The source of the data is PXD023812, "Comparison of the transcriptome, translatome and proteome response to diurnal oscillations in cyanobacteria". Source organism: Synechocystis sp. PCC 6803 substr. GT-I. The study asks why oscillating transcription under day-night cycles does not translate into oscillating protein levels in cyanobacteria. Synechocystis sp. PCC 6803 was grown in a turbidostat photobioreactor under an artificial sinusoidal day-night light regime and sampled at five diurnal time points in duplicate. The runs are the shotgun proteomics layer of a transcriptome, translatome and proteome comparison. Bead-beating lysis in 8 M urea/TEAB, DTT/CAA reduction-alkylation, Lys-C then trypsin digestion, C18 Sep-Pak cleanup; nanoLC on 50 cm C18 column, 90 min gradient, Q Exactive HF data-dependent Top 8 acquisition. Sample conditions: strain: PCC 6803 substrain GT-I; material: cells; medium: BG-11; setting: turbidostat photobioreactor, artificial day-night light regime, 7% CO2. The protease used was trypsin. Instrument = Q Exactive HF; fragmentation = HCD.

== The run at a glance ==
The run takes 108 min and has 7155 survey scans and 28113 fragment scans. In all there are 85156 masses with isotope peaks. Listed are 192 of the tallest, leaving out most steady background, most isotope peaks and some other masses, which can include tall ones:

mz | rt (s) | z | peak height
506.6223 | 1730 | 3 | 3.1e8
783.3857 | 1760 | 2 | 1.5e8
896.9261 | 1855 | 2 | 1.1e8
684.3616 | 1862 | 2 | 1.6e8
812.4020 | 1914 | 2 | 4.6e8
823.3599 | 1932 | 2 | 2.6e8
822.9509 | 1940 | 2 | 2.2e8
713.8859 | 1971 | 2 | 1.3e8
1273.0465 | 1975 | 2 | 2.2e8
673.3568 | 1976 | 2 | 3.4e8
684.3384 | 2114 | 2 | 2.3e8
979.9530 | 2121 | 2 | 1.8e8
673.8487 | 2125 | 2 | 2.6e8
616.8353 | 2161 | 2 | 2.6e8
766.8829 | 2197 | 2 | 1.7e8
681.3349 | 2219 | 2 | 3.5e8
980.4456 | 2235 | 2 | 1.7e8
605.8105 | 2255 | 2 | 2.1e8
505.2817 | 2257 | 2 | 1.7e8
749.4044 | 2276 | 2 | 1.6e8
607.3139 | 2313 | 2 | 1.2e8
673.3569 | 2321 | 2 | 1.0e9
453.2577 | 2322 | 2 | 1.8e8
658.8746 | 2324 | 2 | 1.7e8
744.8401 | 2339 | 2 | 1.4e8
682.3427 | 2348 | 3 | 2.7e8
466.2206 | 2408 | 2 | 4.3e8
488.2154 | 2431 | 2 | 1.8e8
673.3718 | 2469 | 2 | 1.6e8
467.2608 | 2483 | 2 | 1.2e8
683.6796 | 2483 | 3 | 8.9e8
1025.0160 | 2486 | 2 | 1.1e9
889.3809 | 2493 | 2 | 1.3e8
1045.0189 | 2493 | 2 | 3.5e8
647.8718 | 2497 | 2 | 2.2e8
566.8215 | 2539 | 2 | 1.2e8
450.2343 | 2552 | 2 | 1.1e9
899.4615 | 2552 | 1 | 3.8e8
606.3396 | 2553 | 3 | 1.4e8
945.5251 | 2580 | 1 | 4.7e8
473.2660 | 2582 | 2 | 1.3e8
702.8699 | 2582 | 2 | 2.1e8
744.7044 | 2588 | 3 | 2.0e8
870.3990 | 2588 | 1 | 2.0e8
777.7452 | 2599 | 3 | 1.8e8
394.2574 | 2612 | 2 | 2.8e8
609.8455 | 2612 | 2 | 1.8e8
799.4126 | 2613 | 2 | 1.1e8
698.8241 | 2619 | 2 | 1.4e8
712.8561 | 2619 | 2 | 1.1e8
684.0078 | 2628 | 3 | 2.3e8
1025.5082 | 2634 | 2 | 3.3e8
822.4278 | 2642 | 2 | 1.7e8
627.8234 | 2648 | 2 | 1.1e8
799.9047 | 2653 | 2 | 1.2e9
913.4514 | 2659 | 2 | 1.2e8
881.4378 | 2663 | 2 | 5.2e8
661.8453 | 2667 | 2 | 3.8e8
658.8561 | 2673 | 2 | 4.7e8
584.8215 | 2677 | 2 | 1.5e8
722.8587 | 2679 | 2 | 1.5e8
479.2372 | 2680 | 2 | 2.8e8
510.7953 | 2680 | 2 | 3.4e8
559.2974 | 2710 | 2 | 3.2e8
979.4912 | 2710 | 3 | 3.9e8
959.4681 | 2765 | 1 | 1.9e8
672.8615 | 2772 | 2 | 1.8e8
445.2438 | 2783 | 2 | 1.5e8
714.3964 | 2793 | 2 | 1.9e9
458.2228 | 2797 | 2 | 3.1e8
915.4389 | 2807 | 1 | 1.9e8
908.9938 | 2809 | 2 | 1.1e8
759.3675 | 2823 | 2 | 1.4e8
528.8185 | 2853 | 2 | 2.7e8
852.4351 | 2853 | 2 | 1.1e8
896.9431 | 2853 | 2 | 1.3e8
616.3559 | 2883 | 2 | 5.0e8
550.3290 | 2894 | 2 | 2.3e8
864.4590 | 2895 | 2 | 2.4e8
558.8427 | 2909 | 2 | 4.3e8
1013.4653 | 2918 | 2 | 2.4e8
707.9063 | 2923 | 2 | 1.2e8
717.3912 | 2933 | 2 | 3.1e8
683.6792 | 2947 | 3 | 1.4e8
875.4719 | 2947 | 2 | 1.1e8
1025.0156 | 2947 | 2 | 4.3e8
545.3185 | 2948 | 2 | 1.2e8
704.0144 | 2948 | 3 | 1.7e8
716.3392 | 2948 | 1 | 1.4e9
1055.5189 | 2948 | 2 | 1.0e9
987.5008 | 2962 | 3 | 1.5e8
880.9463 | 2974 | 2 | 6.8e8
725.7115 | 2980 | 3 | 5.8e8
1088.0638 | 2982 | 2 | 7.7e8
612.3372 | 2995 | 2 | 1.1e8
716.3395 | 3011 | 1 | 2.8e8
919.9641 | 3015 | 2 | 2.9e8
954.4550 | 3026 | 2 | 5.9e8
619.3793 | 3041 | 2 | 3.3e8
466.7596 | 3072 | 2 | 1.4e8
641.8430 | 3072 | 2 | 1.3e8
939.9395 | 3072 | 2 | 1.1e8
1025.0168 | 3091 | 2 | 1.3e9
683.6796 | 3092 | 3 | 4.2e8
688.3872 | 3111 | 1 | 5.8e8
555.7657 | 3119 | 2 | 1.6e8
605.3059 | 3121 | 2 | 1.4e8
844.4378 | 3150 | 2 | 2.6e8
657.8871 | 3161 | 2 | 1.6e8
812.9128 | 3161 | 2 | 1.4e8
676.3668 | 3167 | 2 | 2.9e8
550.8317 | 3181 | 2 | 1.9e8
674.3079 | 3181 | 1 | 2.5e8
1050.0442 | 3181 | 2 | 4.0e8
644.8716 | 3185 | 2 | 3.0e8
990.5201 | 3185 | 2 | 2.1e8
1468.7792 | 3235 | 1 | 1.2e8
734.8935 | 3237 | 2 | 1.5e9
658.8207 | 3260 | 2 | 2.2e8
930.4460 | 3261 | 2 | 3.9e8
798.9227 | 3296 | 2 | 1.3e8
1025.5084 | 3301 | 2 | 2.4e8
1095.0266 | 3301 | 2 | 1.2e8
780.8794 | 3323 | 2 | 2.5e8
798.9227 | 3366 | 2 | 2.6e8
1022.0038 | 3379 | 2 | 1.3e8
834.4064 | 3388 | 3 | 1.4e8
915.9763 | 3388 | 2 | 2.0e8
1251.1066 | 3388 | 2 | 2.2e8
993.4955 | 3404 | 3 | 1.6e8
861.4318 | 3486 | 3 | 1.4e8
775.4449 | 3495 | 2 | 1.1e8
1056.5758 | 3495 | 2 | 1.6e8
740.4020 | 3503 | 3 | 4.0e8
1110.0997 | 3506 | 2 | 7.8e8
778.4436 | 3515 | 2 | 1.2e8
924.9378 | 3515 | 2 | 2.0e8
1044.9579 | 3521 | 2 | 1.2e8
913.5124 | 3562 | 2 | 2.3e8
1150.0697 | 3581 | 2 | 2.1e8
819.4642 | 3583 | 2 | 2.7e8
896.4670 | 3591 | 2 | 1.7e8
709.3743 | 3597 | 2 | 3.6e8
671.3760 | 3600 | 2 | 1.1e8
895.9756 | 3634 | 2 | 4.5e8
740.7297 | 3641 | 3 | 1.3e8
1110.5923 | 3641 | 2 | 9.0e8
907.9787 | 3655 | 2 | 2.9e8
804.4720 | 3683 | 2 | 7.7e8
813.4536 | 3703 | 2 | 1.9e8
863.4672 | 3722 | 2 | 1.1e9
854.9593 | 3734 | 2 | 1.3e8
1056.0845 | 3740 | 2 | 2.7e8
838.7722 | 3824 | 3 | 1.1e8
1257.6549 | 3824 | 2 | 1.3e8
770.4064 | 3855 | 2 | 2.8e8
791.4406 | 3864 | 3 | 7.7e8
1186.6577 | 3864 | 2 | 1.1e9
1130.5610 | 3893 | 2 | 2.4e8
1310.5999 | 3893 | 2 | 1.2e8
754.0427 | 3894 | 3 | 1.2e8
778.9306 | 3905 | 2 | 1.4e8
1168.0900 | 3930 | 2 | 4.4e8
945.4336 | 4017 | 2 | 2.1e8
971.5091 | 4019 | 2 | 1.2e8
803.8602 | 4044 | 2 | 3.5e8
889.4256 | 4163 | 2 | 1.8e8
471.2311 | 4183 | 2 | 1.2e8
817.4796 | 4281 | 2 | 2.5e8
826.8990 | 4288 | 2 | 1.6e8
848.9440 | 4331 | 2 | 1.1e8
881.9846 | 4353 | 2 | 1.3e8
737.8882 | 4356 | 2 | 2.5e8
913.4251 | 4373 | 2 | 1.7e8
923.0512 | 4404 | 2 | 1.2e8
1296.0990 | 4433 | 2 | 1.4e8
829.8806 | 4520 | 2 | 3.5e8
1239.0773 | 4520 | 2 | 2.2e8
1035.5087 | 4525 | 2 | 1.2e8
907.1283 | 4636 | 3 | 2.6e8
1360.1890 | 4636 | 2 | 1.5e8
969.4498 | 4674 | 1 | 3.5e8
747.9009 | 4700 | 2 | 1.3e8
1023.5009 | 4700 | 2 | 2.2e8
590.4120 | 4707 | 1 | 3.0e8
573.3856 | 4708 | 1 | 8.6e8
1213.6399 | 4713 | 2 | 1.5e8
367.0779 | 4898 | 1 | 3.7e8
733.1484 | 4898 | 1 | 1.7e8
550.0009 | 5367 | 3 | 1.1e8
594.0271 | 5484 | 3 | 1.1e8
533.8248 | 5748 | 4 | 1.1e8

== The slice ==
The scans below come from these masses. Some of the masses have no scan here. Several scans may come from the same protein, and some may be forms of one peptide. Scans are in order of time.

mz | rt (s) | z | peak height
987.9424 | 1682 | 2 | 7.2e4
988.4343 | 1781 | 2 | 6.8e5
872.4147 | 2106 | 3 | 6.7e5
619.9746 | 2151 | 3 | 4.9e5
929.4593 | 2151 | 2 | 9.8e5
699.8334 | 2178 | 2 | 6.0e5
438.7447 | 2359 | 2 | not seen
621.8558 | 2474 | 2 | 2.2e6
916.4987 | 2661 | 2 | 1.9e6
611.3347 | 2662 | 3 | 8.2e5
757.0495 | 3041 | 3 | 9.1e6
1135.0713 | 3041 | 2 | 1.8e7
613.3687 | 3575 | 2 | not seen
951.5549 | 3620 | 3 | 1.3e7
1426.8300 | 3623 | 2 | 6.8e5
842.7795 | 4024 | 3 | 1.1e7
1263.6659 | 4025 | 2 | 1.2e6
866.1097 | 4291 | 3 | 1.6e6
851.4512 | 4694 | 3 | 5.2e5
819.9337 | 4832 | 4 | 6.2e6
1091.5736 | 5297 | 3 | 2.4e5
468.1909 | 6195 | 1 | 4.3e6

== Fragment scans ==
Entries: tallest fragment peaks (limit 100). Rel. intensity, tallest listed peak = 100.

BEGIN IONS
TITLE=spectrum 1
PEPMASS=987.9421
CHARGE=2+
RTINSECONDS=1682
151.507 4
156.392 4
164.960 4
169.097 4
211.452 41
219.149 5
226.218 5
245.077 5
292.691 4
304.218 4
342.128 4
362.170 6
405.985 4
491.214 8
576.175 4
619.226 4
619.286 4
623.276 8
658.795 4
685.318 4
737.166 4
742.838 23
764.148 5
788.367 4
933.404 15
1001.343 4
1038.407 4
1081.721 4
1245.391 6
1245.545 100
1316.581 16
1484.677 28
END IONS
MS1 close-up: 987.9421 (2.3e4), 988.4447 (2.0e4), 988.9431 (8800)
Top candidate: VFDEPAAPSQGSQNEEGGR (90%)
From: DNA-directed RNA polymerase subunit beta' (rpoC2, P73334)
Labelled peaks: 933.404 [y9+], 1245.545 [y12+ +PSQ], 623.276 [y12++], 1316.581 [y13+ +A], 658.795 [y13++], 1484.677 [y15+ +PA], 742.838 [y15++], 362.170 [b3+ +VFD], 491.214 [b4+ +E], 219.149 [a2+], 169.097 [PA internal], 245.077 [DE internal], 342.128 [DEP internal]

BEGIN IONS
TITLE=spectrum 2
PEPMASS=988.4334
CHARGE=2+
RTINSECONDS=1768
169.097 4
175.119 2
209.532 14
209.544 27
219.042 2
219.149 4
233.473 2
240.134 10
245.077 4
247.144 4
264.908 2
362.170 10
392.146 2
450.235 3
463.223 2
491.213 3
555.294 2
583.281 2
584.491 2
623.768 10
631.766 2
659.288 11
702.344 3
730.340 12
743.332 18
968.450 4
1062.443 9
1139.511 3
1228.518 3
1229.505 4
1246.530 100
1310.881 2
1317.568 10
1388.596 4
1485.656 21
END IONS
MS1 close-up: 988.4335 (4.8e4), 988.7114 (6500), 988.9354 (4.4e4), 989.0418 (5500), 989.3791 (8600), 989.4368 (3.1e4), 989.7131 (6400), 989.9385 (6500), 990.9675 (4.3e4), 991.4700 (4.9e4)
Against scan 1, the neutral mass is about 0.98 Da heavier. Shared peaks include that scan's b3+ and b4+. Moved by the same mass, divided by the ion's charge: scan 1's y12+ to 1246.530, y12++ to 623.768, y13+ to 1317.568, y13++ to 659.288, y15+ to 1485.656.
Top candidate: VFDEPAAPSQGSQN[Deamidated]EEGGR (65%) / VFDEPAAPSQGSQ[Deamidated]NEEGGR (10%) / VFDEPAAPSQ[Deamidated]GSQNEEGGR (10%)
The site of the modification is ambiguous.
From: DNA-directed RNA polymerase subunit beta' (rpoC2, P73334)
Labelled peaks, assuming the first: 175.119 [y1+ +R], 1062.443 [y10+], 1246.530 [y12+ +PS], 623.768 [y12++], 1317.568 [y13+ +A], 659.288 [y13++], 1388.596 [y14+ +A], 1485.656 [y15+ +P], 743.332 [y15++], 247.144 [b2+ +VF], 362.170 [b3+ +D], 491.213 [b4+ +E], 730.340 [b7+ +PAA], 1228.518 [y12-H2O+], 1229.505 [y12-NH3+], 219.149 [a2+], 702.344 [a7+], 169.097 [PA internal], 240.134 [PAA internal], 245.077 [DE internal], 392.146 [FDE internal]

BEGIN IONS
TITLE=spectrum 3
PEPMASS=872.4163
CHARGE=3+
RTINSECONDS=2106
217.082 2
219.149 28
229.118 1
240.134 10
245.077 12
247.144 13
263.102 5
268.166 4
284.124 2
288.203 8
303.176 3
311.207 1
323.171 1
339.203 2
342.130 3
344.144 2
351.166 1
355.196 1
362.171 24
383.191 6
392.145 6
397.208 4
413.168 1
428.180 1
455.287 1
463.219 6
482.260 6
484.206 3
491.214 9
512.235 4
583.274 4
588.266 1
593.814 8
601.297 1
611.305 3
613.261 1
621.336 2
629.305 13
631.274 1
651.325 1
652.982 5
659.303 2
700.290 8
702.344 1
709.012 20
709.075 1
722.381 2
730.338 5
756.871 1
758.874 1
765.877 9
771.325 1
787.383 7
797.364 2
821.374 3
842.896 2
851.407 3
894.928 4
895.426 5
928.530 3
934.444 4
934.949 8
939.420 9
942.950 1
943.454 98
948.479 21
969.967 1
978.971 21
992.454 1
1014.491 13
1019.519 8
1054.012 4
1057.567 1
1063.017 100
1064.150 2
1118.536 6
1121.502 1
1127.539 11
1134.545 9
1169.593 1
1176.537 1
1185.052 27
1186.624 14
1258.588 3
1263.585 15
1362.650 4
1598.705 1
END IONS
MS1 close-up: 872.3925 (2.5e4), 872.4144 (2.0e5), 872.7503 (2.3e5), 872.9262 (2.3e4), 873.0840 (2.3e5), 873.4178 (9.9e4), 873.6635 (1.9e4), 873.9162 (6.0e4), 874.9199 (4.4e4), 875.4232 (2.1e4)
Compared with scan 1, the neutral mass is about 640.36 Da heavier. Recurring here: scan 1's b3+ and b4+. Shifted by that mass, divided by the ion's charge: scan 1's y12++ to 943.454 (y17++ here), y13++ to 978.971 (y18++ here), y15++ to 1063.017 (y20++ here).
Top candidate: VFDEPAAPSQGSQN[Deamidated]EEGGRQIELR (99%)
From: DNA-directed RNA polymerase subunit beta' (rpoC2, P73334)
Labelled peaks: 288.203 [y2+ +LR], 928.530 [y8+], 1057.567 [y9+ +E], 1186.624 [y10+ +E], 593.814 [y10++], 651.325 [y11++ +N[Deamidated]], 758.874 [y13++ +SQ], 787.383 [y14++ +G], 851.407 [y15++ +Q], 894.928 [y16++ +S], 943.454 [y17++ +P], 978.971 [y18++ +A], 1014.491 [y19++ +A], 1063.017 [y20++ +P], 1127.539 [y21++ +E], 1185.052 [y22++ +D], 1258.588 [y23++ +F], 247.144 [b2+ +VF], 362.171 [b3+ +D], 491.214 [b4+ +E], 588.266 [b5+ +P], 659.303 [b6+ +A], 730.338 [b7+ +A], 1169.593 [y10-NH3+], 842.896 [y15-NH3++], 934.444 [y17-H2O++], 934.949 [y17-NH3++], 969.967 [y18-H2O++], 1054.012 [y20-H2O++], 1118.536 [y21-H2O++], 1176.537 [y22-NH3++], 219.149 [a2+], 463.219 [a4+], 702.344 [a7+], 217.082 [DE-CO internal], 240.134 [PAA internal], 245.077 [DE internal], 263.102 [FD internal], 342.130 [DEP internal], 392.145 [FDE internal], 413.168 [DEPA internal], 895.426 [y16++ iso1]

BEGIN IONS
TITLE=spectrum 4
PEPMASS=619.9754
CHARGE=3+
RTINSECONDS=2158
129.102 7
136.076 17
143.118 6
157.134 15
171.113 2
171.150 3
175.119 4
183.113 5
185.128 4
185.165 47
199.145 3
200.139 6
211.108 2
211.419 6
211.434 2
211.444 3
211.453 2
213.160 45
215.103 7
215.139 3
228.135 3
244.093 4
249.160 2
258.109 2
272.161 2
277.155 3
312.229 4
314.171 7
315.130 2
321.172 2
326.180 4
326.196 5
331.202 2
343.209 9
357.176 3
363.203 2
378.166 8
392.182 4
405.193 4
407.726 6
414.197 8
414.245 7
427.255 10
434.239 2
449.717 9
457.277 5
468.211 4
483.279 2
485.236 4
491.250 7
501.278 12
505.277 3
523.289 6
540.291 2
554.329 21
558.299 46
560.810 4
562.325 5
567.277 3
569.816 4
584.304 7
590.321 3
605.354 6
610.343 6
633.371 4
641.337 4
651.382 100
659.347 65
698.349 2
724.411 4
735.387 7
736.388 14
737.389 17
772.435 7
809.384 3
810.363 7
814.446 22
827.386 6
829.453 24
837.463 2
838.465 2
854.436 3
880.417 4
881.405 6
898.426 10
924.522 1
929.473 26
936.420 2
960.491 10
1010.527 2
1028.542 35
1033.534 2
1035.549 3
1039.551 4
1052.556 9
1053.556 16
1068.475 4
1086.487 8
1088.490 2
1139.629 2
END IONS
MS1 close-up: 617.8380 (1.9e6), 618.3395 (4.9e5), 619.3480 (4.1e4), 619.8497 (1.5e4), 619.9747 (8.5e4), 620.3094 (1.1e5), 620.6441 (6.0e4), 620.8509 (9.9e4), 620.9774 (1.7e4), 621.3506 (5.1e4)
Top candidate: QVEQVNEAMGITGSAPAR (99%)
From: DNA-directed RNA polymerase subunit beta' (rpoC2, P73334)
Labelled peaks: 175.119 [y1+ +R], 343.209 [y3+ +PA], 414.245 [y4+ +A], 501.278 [y5+ +S], 558.299 [y6+ +G], 659.347 [y7+ +T], 772.435 [y8+ +I], 829.453 [y9+ +G], 960.491 [y10+ +M], 228.135 [b2+ +QV], 357.176 [b3+ +E], 485.236 [b4+ +Q], 584.304 [b5+ +V], 698.349 [b6+ +N], 827.386 [b7+ +E], 898.426 [b8+ +A], 1086.487 [b10+ +MG], 326.180 [y3-NH3+], 540.291 [y6-H2O+], 641.337 [y7-H2O+], 321.172 [y7-H2O++], 211.108 [b2-NH3+], 468.211 [b4-NH3+], 567.277 [b5-NH3+], 809.384 [b7-H2O+], 810.363 [b7-NH3+], 880.417 [b8-H2O+], 881.405 [b8-NH3+], 1068.475 [b10-H2O+], 200.139 [a2+], 272.161 [GIT internal], 315.130 [NEA internal], 414.197 [VNEA internal]
Looks chimeric with: LVVDYPPPAAAK, 2+, precursor 620.85. Ions: 213.160 [b2+], 312.229 [b3+], 427.255 [b4+], 457.277 [y5+], 554.329 [y6+], 590.321 [b5+], 651.382 [y7+], 814.446 [y8+], 929.473 [y9+], 1028.542 [y10+]

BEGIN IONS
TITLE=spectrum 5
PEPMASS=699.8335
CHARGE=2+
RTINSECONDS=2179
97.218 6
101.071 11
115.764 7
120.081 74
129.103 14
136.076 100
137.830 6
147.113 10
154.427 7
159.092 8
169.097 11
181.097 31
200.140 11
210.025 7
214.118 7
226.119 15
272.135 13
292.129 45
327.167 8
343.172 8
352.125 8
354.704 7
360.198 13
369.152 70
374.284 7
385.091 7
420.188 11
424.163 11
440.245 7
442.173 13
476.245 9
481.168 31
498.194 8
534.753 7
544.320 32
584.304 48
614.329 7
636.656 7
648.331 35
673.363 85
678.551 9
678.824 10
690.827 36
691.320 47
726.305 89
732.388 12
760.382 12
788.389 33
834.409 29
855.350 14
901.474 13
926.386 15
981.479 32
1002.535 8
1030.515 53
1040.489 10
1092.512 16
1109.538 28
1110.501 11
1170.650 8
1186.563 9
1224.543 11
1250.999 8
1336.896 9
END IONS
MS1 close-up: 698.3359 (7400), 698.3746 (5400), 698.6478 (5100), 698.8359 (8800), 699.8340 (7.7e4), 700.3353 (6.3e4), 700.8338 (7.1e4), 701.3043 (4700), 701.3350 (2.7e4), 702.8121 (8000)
Top candidate: RN[Ammonia-loss]DEIDEALANR (65%)
From: DNA-directed RNA polymerase subunit beta' (rpoC2, P73334), if the peptide is right
Labelled peaks: 360.198 [y3+ +ANR], 544.320 [y5+ +AL], 673.363 [y6+ +E], 788.389 [y7+ +D], 901.474 [y8+ +I], 1030.515 [y9+ +E], 369.152 [b3+ +RN[Ammonia-loss]D], 498.194 [b4+ +E], 726.305 [b6+ +ID], 855.350 [b7+ +E], 926.386 [b8+ +A], 1110.501 [b10+ +LA], 1224.543 [b11+ +N], 272.135 [y2-NH3+], 343.172 [y3-NH3+], 352.125 [b3-NH3+], 481.168 [b4-NH3+], 690.827 [precursor-H2O++], 691.320 [precursor-NH3++]

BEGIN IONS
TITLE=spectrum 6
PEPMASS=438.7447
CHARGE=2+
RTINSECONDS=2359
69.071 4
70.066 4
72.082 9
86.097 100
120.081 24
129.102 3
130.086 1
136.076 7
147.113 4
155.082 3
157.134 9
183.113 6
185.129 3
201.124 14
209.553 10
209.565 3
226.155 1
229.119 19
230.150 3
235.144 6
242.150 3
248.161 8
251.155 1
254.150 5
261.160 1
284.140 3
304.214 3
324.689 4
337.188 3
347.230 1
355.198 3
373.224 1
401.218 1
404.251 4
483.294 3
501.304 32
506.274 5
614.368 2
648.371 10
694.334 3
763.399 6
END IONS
Top candidate: IDFPGVTK (99%)
From: Slr1501 protein (slr1501, P72625)
Labelled peaks: 147.113 [y1+ +K], 248.161 [y2+ +T], 347.230 [y3+ +V], 404.251 [y4+ +G], 501.304 [y5+ +P], 251.155 [y5++], 648.371 [y6+ +F], 324.689 [y6++], 763.399 [y7+ +D], 229.119 [b2+ +ID], 129.102 [y1-H2O+], 130.086 [y1-NH3+], 230.150 [y2-H2O+], 483.294 [y5-H2O+], 242.150 [y5-H2O++], 201.124 [a2+], 155.082 [PG internal], 254.150 [PGV internal], 355.198 [PGVT internal], 401.218 [FPGV internal], 70.066 [immonium P], 72.082 [immonium V], 86.097 [immonium L/I], 120.081 [immonium F]

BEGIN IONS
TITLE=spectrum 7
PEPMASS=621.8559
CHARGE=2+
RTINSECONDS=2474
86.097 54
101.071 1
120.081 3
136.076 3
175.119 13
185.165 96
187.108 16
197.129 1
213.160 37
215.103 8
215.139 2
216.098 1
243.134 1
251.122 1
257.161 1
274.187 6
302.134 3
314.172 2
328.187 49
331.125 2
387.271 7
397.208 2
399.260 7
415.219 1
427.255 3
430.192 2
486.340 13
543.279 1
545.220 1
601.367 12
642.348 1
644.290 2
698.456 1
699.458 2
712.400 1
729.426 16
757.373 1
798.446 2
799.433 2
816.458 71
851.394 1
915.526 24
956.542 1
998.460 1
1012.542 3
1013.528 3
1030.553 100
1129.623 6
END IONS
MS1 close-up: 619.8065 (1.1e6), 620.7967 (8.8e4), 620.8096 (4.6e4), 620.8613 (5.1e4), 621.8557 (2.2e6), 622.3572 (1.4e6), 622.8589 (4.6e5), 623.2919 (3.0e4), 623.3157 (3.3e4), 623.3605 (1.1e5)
Top candidate: LVDVSQDVIVR (99%)
From: DNA-directed RNA polymerase subunit beta' (rpoC2, P73334)
Labelled peaks: 175.119 [y1+ +R], 274.187 [y2+ +V], 387.271 [y3+ +I], 486.340 [y4+ +V], 601.367 [y5+ +D], 729.426 [y6+ +Q], 816.458 [y7+ +S], 915.526 [y8+ +V], 1030.553 [y9+ +D], 1129.623 [y10+ +V], 213.160 [b2+ +LV], 328.187 [b3+ +D], 427.255 [b4+ +V], 642.348 [b6+ +SQ], 757.373 [b7+ +D], 257.161 [y2-NH3+], 712.400 [y6-NH3+], 798.446 [y7-H2O+], 799.433 [y7-NH3+], 1012.542 [y9-H2O+], 1013.528 [y9-NH3+], 185.165 [a2+], 399.260 [a4+], 187.108 [VS internal], 215.103 [VD internal], 216.098 [SQ internal], 302.134 [DVS internal], 314.172 [VDV internal], 331.125 [SQD internal], 430.192 [DVSQ internal], 86.097 [immonium L/I], 101.071 [immonium Q]

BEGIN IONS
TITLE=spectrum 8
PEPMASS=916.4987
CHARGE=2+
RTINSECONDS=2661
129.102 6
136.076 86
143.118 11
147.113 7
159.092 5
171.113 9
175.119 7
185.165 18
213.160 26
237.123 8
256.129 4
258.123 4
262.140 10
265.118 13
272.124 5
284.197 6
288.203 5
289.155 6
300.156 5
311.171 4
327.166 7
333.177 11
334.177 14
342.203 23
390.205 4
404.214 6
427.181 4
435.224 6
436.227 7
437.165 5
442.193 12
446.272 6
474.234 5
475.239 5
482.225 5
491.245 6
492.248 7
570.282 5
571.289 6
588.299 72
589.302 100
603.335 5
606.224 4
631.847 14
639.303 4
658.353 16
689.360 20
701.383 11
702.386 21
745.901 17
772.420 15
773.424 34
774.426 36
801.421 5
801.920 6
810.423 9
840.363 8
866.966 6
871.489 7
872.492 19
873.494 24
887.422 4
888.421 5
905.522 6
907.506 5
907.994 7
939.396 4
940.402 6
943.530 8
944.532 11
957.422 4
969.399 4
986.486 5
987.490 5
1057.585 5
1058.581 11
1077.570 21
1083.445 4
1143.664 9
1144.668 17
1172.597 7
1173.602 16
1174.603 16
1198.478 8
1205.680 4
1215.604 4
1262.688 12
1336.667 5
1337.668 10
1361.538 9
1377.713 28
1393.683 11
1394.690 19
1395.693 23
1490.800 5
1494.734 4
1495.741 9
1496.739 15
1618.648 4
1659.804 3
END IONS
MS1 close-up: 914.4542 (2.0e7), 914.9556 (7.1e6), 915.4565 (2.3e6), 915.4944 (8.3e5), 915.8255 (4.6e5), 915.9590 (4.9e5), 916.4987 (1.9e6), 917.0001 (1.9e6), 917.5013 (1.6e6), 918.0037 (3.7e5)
Top candidate: VLEIN[Deamidated]GKGDNYQLVLR (99%)
From: DNA-directed RNA polymerase subunit beta' (rpoC2, P73334)
Labelled peaks: 175.119 [y1+ +R], 288.203 [y2+ +L], 905.522 [y7+], 1077.570 [y9+ +GD], 603.335 [y10++ +K], 1262.688 [y11+ +G], 631.847 [y11++], 1377.713 [y12+ +N[Deamidated]], 689.360 [y12++], 1490.800 [y13+ +I], 745.901 [y13++], 810.423 [y14++ +E], 866.966 [y15++ +L], 213.160 [b2+ +VL], 342.203 [b3+ +E], 801.421 [y14-H2O++], 185.165 [a2+], 907.994 [precursor-NH3++], 136.076 [immonium Y], 801.920 [y14-H2O++ iso1]

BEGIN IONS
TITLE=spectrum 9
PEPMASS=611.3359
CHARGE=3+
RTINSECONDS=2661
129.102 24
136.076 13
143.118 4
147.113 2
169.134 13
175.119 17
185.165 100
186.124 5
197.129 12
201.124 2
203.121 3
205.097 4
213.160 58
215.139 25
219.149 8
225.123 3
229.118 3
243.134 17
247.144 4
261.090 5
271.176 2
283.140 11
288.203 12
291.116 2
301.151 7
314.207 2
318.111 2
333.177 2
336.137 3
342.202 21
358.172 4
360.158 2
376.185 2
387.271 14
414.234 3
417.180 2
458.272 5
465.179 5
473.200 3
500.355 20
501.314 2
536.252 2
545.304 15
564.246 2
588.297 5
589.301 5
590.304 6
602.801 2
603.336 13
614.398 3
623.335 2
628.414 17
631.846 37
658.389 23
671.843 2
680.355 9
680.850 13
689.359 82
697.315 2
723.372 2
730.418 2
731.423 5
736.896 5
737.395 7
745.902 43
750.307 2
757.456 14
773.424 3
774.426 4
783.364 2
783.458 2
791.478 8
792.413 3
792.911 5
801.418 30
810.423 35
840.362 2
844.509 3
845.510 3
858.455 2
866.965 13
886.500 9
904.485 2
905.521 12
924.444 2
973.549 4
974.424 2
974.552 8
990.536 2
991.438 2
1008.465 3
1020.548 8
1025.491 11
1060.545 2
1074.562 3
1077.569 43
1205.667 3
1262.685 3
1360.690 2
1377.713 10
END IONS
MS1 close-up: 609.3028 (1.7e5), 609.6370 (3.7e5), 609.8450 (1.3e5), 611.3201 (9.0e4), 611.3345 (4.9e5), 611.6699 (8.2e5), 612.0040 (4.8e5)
Same neutral mass as scan 8, in a different charge state and at about the same time. Shared peaks include that scan's y10++, y11+, y11++, y12+, y12++, y13++, y14++ and y15++.
Top candidate: VLEIN[Deamidated]GKGDNYQLVLR (99%)
From: DNA-directed RNA polymerase subunit beta' (rpoC2, P73334)
Labelled peaks: 175.119 [y1+ +R], 288.203 [y2+ +L], 387.271 [y3+ +V], 500.355 [y4+ +L], 628.414 [y5+ +Q], 791.478 [y6+ +Y], 905.521 [y7+ +N], 1020.548 [y8+ +D], 1077.569 [y9+ +G], 1205.667 [y10+ +K], 603.336 [y10++], 1262.685 [y11+ +G], 631.846 [y11++], 1377.713 [y12+ +N[Deamidated]], 689.359 [y12++], 745.902 [y13++ +I], 810.423 [y14++ +E], 866.965 [y15++ +L], 213.160 [b2+ +VL], 342.202 [b3+ +E], 602.801 [b11++], 723.372 [b13++ +QL], 271.176 [y2-NH3+], 1060.545 [y9-NH3+], 623.335 [y11-NH3++], 1360.690 [y12-NH3+], 680.355 [y12-H2O++], 680.850 [y12-NH3++], 736.896 [y13-H2O++], 737.395 [y13-NH3++], 801.418 [y14-H2O++], 858.455 [y15-NH3++], 185.165 [a2+], 314.207 [a3+], 186.124 [GK internal], 201.124 [IN[Deamidated]-CO internal], 215.139 [LE-CO internal], 225.123 [LE-H2O internal], 229.118 [IN[Deamidated] internal], 243.134 [LE internal], 301.151 [N[Deamidated]GK internal], 358.172 [N[Deamidated]GKG internal], 414.234 [IN[Deamidated]GK internal], 136.076 [immonium Y]

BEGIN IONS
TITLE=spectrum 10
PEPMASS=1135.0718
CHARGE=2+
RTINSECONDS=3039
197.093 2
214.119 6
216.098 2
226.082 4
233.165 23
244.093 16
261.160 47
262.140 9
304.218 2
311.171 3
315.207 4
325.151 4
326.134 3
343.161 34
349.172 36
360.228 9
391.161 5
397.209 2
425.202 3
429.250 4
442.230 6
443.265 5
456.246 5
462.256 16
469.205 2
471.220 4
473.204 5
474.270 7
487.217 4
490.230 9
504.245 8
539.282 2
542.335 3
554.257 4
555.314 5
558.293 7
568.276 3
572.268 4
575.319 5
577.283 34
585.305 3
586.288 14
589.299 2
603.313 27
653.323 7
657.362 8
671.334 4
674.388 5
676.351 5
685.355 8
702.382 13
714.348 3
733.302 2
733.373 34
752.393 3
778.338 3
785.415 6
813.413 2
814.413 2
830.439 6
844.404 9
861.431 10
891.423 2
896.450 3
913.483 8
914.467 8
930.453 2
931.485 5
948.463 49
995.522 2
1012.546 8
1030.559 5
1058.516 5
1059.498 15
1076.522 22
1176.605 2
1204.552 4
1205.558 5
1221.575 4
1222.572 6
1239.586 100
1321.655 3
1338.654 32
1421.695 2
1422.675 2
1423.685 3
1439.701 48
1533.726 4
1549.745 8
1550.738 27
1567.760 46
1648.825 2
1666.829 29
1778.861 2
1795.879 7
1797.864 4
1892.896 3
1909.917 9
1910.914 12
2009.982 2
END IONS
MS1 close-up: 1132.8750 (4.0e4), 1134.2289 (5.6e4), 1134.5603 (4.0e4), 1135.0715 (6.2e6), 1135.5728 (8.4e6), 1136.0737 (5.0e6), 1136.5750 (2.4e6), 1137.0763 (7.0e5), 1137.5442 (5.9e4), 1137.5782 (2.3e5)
Top candidate: FLVNEVQTVYQSQGVDISDK (99%)
From: DNA-directed RNA polymerase subunit beta' (rpoC2, P73334)
Labelled peaks: 262.140 [y2+ +DK], 349.172 [y3+ +S], 462.256 [y4+ +I], 577.283 [y5+ +D], 676.351 [y6+ +V], 733.373 [y7+ +G], 861.431 [y8+ +Q], 948.463 [y9+ +S], 1076.522 [y10+ +Q], 1239.586 [y11+ +Y], 1338.654 [y12+ +V], 1439.701 [y13+ +T], 1567.760 [y14+ +Q], 1666.829 [y15+ +V], 1795.879 [y16+ +E], 1909.917 [y17+ +N], 261.160 [b2+ +FL], 360.228 [b3+ +V], 474.270 [b4+ +N], 603.313 [b5+ +E], 702.382 [b6+ +V], 830.439 [b7+ +Q], 931.485 [b8+ +T], 1030.559 [b9+ +V], 844.404 [y8-NH3+], 930.453 [y9-H2O+], 1058.516 [y10-H2O+], 1059.498 [y10-NH3+], 1221.575 [y11-H2O+], 1421.695 [y13-H2O+], 1422.675 [y13-NH3+], 1549.745 [y14-H2O+], 1550.738 [y14-NH3+], 1648.825 [y15-H2O+], 1892.896 [y17-NH3+], 585.305 [b5-H2O+], 586.288 [b5-NH3+], 685.355 [b6-NH3+], 813.413 [b7-NH3+], 913.483 [b8-H2O+], 914.467 [b8-NH3+], 1012.546 [b9-H2O+], 233.165 [a2+], 575.319 [a5+], 674.388 [a6+], 214.119 [VN internal], 216.098 [QS internal], 226.082 [NE-H2O internal], 244.093 [NE internal], 325.151 [VNE-H2O internal], 343.161 [VNE internal], 442.230 [VNEV internal], 456.246 [LVNE internal], 471.220 [NEVQ internal], 1910.914 [y17+ iso1]

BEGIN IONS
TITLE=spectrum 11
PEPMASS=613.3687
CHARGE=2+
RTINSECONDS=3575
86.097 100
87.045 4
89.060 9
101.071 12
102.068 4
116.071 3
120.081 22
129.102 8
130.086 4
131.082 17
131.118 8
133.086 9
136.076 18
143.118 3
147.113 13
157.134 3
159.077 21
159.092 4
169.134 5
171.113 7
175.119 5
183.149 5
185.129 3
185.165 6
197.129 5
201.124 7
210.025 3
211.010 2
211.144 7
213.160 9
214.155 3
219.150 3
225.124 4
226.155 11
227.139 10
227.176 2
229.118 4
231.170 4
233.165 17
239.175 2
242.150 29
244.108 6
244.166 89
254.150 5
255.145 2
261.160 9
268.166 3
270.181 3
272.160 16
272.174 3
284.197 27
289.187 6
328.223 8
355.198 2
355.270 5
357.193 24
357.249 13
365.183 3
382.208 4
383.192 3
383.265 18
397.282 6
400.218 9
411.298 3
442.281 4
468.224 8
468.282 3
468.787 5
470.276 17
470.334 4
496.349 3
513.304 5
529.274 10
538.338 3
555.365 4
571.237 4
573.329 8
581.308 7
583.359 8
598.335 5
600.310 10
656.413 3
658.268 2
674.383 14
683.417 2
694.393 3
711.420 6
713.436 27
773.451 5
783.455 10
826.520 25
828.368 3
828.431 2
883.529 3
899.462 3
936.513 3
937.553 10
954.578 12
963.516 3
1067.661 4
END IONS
Top candidate: SALQLGWLIPK (99%)
From: Sll0068 protein (sll0068, Q55138)
Labelled peaks: 147.113 [y1+ +K], 244.166 [y2+ +P], 357.249 [y3+ +I], 470.334 [y4+ +L], 656.413 [y5+ +W], 713.436 [y6+ +G], 826.520 [y7+ +L], 954.578 [y8+ +Q], 1067.661 [y9+ +L], 159.077 [b2+ +SA], 272.160 [b3+ +L], 400.218 [b4+ +Q], 513.304 [b5+ +L], 129.102 [y1-H2O+], 130.086 [y1-NH3+], 226.155 [y2-H2O+], 227.139 [y2-NH3+], 937.553 [y8-NH3+], 254.150 [b3-H2O+], 382.208 [b4-H2O+], 383.192 [b4-NH3+], 131.082 [a2+], 143.118 [LG-CO internal], 157.134 [AL-CO internal], 171.113 [LG internal], 183.149 [IP-CO internal], 185.129 [AL internal], 211.144 [IP internal], 214.155 [LQ-CO internal], 227.176 [LI internal], 242.150 [LQ internal], 244.108 [GW internal], 357.193 [LGW internal], 470.276 [LGWL internal], 86.097 [immonium L/I], 101.071 [immonium Q], 159.092 [immonium W]

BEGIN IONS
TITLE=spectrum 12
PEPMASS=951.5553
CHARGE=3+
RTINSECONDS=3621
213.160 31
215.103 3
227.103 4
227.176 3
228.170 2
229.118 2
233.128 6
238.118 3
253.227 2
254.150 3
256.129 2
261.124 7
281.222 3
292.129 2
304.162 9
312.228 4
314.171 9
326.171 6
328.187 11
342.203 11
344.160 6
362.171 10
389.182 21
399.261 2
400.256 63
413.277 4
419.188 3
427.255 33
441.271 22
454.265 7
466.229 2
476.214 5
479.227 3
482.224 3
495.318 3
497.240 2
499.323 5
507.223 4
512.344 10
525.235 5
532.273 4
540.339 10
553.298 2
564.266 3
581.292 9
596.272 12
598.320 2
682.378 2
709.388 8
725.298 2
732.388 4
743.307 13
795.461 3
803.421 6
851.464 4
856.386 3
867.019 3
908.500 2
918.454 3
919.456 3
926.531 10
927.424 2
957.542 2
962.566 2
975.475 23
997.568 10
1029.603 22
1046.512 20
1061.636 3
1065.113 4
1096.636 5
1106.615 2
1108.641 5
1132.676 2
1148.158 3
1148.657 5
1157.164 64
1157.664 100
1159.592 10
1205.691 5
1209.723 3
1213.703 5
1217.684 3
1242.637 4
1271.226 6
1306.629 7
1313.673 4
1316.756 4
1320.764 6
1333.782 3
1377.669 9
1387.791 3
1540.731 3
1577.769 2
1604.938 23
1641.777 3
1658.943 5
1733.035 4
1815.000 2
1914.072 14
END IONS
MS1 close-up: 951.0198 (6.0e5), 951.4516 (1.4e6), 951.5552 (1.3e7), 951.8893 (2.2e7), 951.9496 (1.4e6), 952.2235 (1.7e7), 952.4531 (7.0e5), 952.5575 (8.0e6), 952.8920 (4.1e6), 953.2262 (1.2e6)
Top candidate: LVVDLPSAPEVKPGQLLVAGQELVPGVK (99%)
From: DNA-directed RNA polymerase subunit beta' (rpoC2, P73334)
Labelled peaks: 400.256 [y4+], 499.323 [y5+ +V], 926.531 [y9+], 997.568 [y10+ +A], 1096.636 [y11+ +V], 1209.723 [y12+ +L], 1604.938 [y16+], 1733.035 [y17+ +K], 867.019 [y17++], 1029.603 [y20++ +PEV], 1065.113 [y21++ +A], 1108.641 [y22++ +S], 1157.164 [y23++ +P], 1213.703 [y24++ +L], 1271.226 [y25++ +D], 1320.764 [y26++ +V], 213.160 [b2+ +LV], 312.228 [b3+ +V], 427.255 [b4+ +D], 540.339 [b5+ +L], 795.461 [b8+ +PSA], 228.170 [y2-H2O+], 1148.158 [y23-H2O++], 1148.657 [y23-NH3++], 399.261 [a4+], 512.344 [a5+], 238.118 [PSA-H2O internal], 254.150 [VPG internal], 256.129 [PSA internal], 314.171 [VVD internal], 326.171 [DLP internal], 328.187 [VDL internal], 342.203 [ELV internal], 454.265 [PEVK internal], 482.224 [PSAPE internal], 581.292 [PSAPEV internal], 1157.664 [y23++ iso1]

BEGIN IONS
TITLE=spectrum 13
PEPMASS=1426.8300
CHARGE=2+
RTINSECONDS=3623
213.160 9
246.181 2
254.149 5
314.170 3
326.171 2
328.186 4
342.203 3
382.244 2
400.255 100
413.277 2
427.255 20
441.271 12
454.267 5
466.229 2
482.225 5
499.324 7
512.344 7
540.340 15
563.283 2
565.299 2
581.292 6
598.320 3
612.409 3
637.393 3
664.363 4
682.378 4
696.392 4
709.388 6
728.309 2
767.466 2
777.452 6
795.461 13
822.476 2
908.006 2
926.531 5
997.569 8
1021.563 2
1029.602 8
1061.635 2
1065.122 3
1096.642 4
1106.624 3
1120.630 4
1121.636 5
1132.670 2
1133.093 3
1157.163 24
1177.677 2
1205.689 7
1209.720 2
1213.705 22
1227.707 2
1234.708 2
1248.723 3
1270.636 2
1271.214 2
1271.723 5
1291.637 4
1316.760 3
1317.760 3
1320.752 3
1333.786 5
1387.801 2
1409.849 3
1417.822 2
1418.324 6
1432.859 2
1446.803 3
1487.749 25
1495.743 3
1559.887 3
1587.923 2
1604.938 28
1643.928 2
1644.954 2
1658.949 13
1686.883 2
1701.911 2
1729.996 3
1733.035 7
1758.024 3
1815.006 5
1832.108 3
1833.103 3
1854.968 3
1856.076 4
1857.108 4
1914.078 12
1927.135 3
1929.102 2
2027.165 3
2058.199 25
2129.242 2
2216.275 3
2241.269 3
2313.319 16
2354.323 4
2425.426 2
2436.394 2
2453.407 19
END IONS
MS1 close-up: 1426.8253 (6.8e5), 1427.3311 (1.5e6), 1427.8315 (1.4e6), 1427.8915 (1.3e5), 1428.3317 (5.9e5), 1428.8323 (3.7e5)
Same neutral mass as scan 12, in a different charge state and at about the same time. Recurring here: that scan's y16+, y17+, y20++, y21++, y23++, y24++, y25++ and y26++.
Top candidate: LVVDLPSAPEVKPGQLLVAGQELVPGVK (99%)
From: DNA-directed RNA polymerase subunit beta' (rpoC2, P73334)
Labelled peaks: 246.181 [y2+ +VK], 400.255 [y4+ +PG], 499.324 [y5+ +V], 612.409 [y6+ +L], 926.531 [y9+ +GQE], 997.569 [y10+ +A], 1096.642 [y11+ +V], 1209.720 [y12+ +L], 1604.938 [y16+], 1733.035 [y17+ +K], 1832.108 [y18+ +V], 2058.199 [y20+ +PE], 1029.602 [y20++], 2129.242 [y21+ +A], 1065.122 [y21++], 2216.275 [y22+ +S], 2313.319 [y23+ +P], 1157.163 [y23++], 1213.705 [y24++ +L], 1271.214 [y25++ +D], 1320.752 [y26++ +V], 213.160 [b2+ +LV], 427.255 [b4+ +VD], 540.340 [b5+ +L], 637.393 [b6+ +P], 795.461 [b8+ +SA], 1021.563 [b10+ +PE], 1120.630 [b11+ +V], 1248.723 [b12+ +K], 1643.928 [b16+], 822.476 [b16++], 1856.076 [b18+ +LV], 1927.135 [b19+ +A], 2241.269 [b22+ +GQE], 2354.323 [b23+ +L], 1177.677 [b23++], 2453.407 [b24+ +V], 382.244 [y4-H2O+], 1432.859 [y14-H2O+], 1587.923 [y16-NH3+], 777.452 [b8-H2O+], 2436.394 [b24-NH3+], 512.344 [a5+], 767.466 [a8+], 1417.822 [precursor-H2O++], 1418.324 [precursor-NH3++], 254.149 [VPG internal], 314.170 [VVD internal], 326.171 [DLP internal], 328.186 [VDL internal], 342.203 [ELV internal], 454.267 [PEVK internal], 482.225 [PSAPE internal], 581.292 [PSAPEV internal], 1121.636 [b11+ iso1], 1271.723 [y25++ iso1], 1833.103 [y18+ iso1]

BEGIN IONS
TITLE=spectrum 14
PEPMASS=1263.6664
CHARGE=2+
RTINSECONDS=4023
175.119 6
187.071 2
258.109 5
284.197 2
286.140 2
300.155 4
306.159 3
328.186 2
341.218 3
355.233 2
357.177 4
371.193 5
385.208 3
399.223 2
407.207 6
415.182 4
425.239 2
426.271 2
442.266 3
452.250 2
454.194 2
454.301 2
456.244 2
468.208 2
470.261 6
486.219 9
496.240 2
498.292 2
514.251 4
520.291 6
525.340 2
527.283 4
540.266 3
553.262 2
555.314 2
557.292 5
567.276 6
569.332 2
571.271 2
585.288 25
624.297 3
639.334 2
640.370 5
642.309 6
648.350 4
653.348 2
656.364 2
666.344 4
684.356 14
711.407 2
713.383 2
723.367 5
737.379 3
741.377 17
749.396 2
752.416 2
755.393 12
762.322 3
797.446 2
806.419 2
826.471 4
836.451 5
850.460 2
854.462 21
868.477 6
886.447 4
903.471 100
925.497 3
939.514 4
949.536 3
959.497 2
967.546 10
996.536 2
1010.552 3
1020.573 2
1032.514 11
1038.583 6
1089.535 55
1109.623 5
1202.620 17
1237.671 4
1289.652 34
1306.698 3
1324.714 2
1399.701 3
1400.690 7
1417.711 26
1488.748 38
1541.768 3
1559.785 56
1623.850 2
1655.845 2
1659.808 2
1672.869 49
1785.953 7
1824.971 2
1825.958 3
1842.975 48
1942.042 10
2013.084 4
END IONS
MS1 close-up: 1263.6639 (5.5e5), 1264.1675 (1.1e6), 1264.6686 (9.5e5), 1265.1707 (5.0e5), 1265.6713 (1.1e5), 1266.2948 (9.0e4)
Top candidate: VDLGEAVGIIAAQSIGEPGTQLTMR (99%)
From: DNA-directed RNA polymerase subunit beta' (rpoC2, P73334)
Labelled peaks: 175.119 [y1+ +R], 306.159 [y2+ +M], 407.207 [y3+ +T], 520.291 [y4+ +L], 648.350 [y5+ +Q], 749.396 [y6+ +T], 806.419 [y7+ +G], 903.471 [y8+ +P], 1032.514 [y9+ +E], 1089.535 [y10+ +G], 1202.620 [y11+ +I], 1289.652 [y12+ +S], 1417.711 [y13+ +Q], 1488.748 [y14+ +A], 1559.785 [y15+ +A], 1672.869 [y16+ +I], 1785.953 [y17+ +I], 1842.975 [y18+ +G], 1942.042 [y19+ +V], 2013.084 [y20+ +A], 328.186 [b3+ +VDL], 385.208 [b4+ +G], 514.251 [b5+ +E], 585.288 [b6+ +A], 684.356 [b7+ +V], 741.377 [b8+ +G], 854.462 [b9+ +I], 967.546 [b10+ +I], 1038.583 [b11+ +A], 1109.623 [b12+ +A], 1237.671 [b13+ +Q], 1324.714 [b14+ +S], 1623.850 [b17+ +IGE], 886.447 [y8-NH3+], 1399.701 [y13-H2O+], 1400.690 [y13-NH3+], 1541.768 [y15-H2O+], 1655.845 [y16-NH3+], 1824.971 [y18-H2O+], 1825.958 [y18-NH3+], 496.240 [b5-H2O+], 567.276 [b6-H2O+], 666.344 [b7-H2O+], 723.367 [b8-H2O+], 836.451 [b9-H2O+], 949.536 [b10-H2O+], 1020.573 [b11-H2O+], 1306.698 [b14-H2O+], 557.292 [a6+], 656.364 [a7+], 713.383 [a8+], 826.471 [a9+], 187.071 [GE internal], 258.109 [GEA internal], 284.197 [GII internal], 286.140 [DLG internal], 300.155 [LGE internal], 341.218 [AVGI internal], 355.233 [GIIA internal], 357.177 [GEAV internal], 371.193 [LGEA internal], 415.182 [DLGE internal]

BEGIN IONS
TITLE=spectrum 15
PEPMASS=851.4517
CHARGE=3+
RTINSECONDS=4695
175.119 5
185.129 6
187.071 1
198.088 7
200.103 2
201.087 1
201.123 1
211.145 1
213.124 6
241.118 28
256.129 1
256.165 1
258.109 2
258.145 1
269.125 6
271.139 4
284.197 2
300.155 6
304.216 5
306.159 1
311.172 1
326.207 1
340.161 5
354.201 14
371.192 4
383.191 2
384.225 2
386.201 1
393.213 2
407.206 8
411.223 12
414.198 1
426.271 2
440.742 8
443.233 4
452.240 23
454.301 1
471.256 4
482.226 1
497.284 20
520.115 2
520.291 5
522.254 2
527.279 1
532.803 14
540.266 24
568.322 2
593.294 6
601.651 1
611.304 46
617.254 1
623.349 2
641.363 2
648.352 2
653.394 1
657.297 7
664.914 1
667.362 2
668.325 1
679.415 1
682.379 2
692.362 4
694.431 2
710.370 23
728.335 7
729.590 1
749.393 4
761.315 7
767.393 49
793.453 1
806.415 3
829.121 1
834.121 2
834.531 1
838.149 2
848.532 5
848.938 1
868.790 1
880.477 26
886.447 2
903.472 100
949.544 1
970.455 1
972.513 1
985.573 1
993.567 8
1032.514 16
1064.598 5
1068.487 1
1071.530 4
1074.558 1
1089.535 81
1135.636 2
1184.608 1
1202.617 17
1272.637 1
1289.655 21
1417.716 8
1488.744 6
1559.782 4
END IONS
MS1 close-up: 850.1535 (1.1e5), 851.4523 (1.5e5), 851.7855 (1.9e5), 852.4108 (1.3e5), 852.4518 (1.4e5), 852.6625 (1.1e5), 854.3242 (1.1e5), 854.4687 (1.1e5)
Compared with scan 14, this peptide measures about 26.02 Da heavier. Shared peaks include that scan's y8+, y9+, y10+, y11+, y12+, y13+, y14+ and y15+. Moved by the same mass: scan 14's b3+ to 354.201, b4+ to 411.223, b5+ to 540.266, b6+ to 611.304, b7+ to 710.370.
Top candidate: [Delta:H(2)C(2)]-VDLGEAVGIIAAQSIGEPGTQLTMR (90%)
From: DNA-directed RNA polymerase subunit beta' (rpoC2, P73334)
Labelled peaks: 175.119 [y1+ +R], 306.159 [y2+ +M], 407.206 [y3+ +T], 520.291 [y4+ +L], 648.352 [y5+ +Q], 749.393 [y6+ +T], 806.415 [y7+ +G], 903.472 [y8+ +P], 452.240 [y8++], 1032.514 [y9+ +E], 1089.535 [y10+ +G], 1202.617 [y11+ +I], 1289.655 [y12+ +S], 1417.716 [y13+ +Q], 1488.744 [y14+ +A], 1559.782 [y15+ +A], 241.118 [b2+ +[Delta:H(2)C(2)]-VD], 354.201 [b3+ +L], 411.223 [b4+ +G], 540.266 [b5+ +E], 611.304 [b6+ +A], 710.370 [b7+ +V], 767.393 [b8+ +G], 880.477 [b9+ +I], 993.567 [b10+ +I], 1064.598 [b11+ +A], 1135.636 [b12+ +A], 886.447 [y8-NH3+], 443.233 [y8-H2O++], 1071.530 [y10-H2O+], 1184.608 [y11-H2O+], 393.213 [b4-H2O+], 522.254 [b5-H2O+], 593.294 [b6-H2O+], 692.362 [b7-H2O+], 213.124 [a2+], 326.207 [a3+], 682.379 [a7+], 185.129 [IA internal], 187.071 [GE internal], 200.103 [AQ internal], 201.087 [EA internal], 201.123 [SI internal], 256.129 [PGT internal], 256.165 [IAA internal], 258.109 [GEA internal], 258.145 [SIG internal], 271.139 [AAQ internal], 284.197 [GII internal], 300.155 [LGE internal], 371.192 [LGEA internal], 384.225 [IAAQ internal], 386.201 [QSIG internal]

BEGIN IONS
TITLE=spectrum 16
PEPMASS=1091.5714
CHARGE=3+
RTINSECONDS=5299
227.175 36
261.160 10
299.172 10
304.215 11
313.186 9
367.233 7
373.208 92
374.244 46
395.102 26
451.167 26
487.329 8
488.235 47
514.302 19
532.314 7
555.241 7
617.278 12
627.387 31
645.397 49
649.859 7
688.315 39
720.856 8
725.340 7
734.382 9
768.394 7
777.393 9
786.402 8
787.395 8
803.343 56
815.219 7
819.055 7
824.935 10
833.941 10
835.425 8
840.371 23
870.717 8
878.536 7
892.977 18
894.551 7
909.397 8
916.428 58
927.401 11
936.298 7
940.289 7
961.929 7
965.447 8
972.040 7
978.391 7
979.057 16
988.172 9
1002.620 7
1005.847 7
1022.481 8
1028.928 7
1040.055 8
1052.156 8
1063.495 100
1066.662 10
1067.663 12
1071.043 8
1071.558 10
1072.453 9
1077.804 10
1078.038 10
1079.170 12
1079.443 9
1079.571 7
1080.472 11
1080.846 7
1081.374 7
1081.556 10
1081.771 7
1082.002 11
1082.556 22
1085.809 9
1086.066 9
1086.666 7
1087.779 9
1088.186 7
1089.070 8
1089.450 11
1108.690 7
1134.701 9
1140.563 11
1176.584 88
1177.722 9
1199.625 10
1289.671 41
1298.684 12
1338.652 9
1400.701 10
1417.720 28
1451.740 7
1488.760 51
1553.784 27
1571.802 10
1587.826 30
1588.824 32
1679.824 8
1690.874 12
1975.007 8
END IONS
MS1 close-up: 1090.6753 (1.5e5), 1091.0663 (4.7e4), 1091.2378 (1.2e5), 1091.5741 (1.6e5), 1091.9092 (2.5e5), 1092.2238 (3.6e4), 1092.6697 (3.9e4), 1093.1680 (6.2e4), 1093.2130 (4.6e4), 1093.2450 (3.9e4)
Top candidate: IIFLGTPVDDQVADSIVAQLLFLDAEDPEK selected as M+1 (99%)
From: ATP-dependent Clp protease proteolytic subunit 2 (clpP2, Q59993)
Labelled peaks: 373.208 [y3+ +PEK], 488.235 [y4+ +D], 617.278 [y5+ +E], 688.315 [y6+ +A], 803.343 [y7+ +D], 916.428 [y8+ +L], 1063.495 [y9+ +F], 1176.584 [y10+ +L], 1289.671 [y11+ +L], 1417.720 [y12+ +Q], 1488.760 [y13+ +A], 1587.826 [y14+ +V], 227.175 [b2+ +II], 374.244 [b3+ +F], 487.329 [b4+ +L], 645.397 [b6+ +GT], 1199.625 [b11+], 1571.802 [b15+], 1400.701 [y12-NH3+], 627.387 [b6-H2O+], 1553.784 [b15-H2O+], 261.160 [IF internal], 299.172 [QVA internal], 313.186 [AQL internal], 555.241 [PVDDQ internal], 1588.824 [y14+ iso1]

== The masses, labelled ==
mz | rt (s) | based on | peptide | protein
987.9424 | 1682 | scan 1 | VFDEPAAPSQGSQNEEGGR | rpoC2
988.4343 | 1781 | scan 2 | VFDEPAAPSQGSQN[Deamidated]EEGGR (site uncertain) | rpoC2
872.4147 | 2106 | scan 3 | VFDEPAAPSQGSQN[Deamidated]EEGGRQIELR | rpoC2
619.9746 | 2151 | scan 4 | QVEQVNEAMGITGSAPAR | rpoC2
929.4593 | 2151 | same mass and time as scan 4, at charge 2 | QVEQVNEAMGITGSAPAR | rpoC2
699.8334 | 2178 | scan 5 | RN[Ammonia-loss]DEIDEALANR (uncertain) | rpoC2, if the peptide is right
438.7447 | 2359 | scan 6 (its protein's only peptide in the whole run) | IDFPGVTK | Slr1501 protein (P72625) (rests on one peptide)
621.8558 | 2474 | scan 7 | LVDVSQDVIVR | rpoC2
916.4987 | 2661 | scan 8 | VLEIN[Deamidated]GKGDNYQLVLR | rpoC2
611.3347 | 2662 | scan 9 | VLEIN[Deamidated]GKGDNYQLVLR | rpoC2
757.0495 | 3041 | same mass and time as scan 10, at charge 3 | FLVNEVQTVYQSQGVDISDK | rpoC2
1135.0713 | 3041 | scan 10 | FLVNEVQTVYQSQGVDISDK | rpoC2
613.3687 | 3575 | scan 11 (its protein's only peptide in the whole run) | SALQLGWLIPK | Sll0068 protein (Q55138) (rests on one peptide)
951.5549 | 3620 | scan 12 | LVVDLPSAPEVKPGQLLVAGQELVPGVK | rpoC2
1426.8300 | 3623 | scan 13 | LVVDLPSAPEVKPGQLLVAGQELVPGVK | rpoC2
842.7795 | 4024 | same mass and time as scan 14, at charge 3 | VDLGEAVGIIAAQSIGEPGTQLTMR | rpoC2
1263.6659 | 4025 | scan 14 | VDLGEAVGIIAAQSIGEPGTQLTMR | rpoC2
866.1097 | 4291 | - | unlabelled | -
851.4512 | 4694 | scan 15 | [Delta:H(2)C(2)]-VDLGEAVGIIAAQSIGEPGTQLTMR | rpoC2
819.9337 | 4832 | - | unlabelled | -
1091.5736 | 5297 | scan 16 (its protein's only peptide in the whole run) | IIFLGTPVDDQVADSIVAQLLFLDAEDPEK selected as M+1 | clpP2 (rests on one peptide)
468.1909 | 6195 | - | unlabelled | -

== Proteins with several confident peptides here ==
- Scans 1, 2, 3, 4, 7, 8, 9, 10, 12, 13, 14 and 15: 8 peptides of DNA-directed RNA polymerase subunit beta' (rpoC2, P73334). These scans cover residues 200-210, 307-331, 733-756, 890-917, 924-939, 1092-1111 and 1144-1161 of its 1317 residues. Scan 5 may belong here too.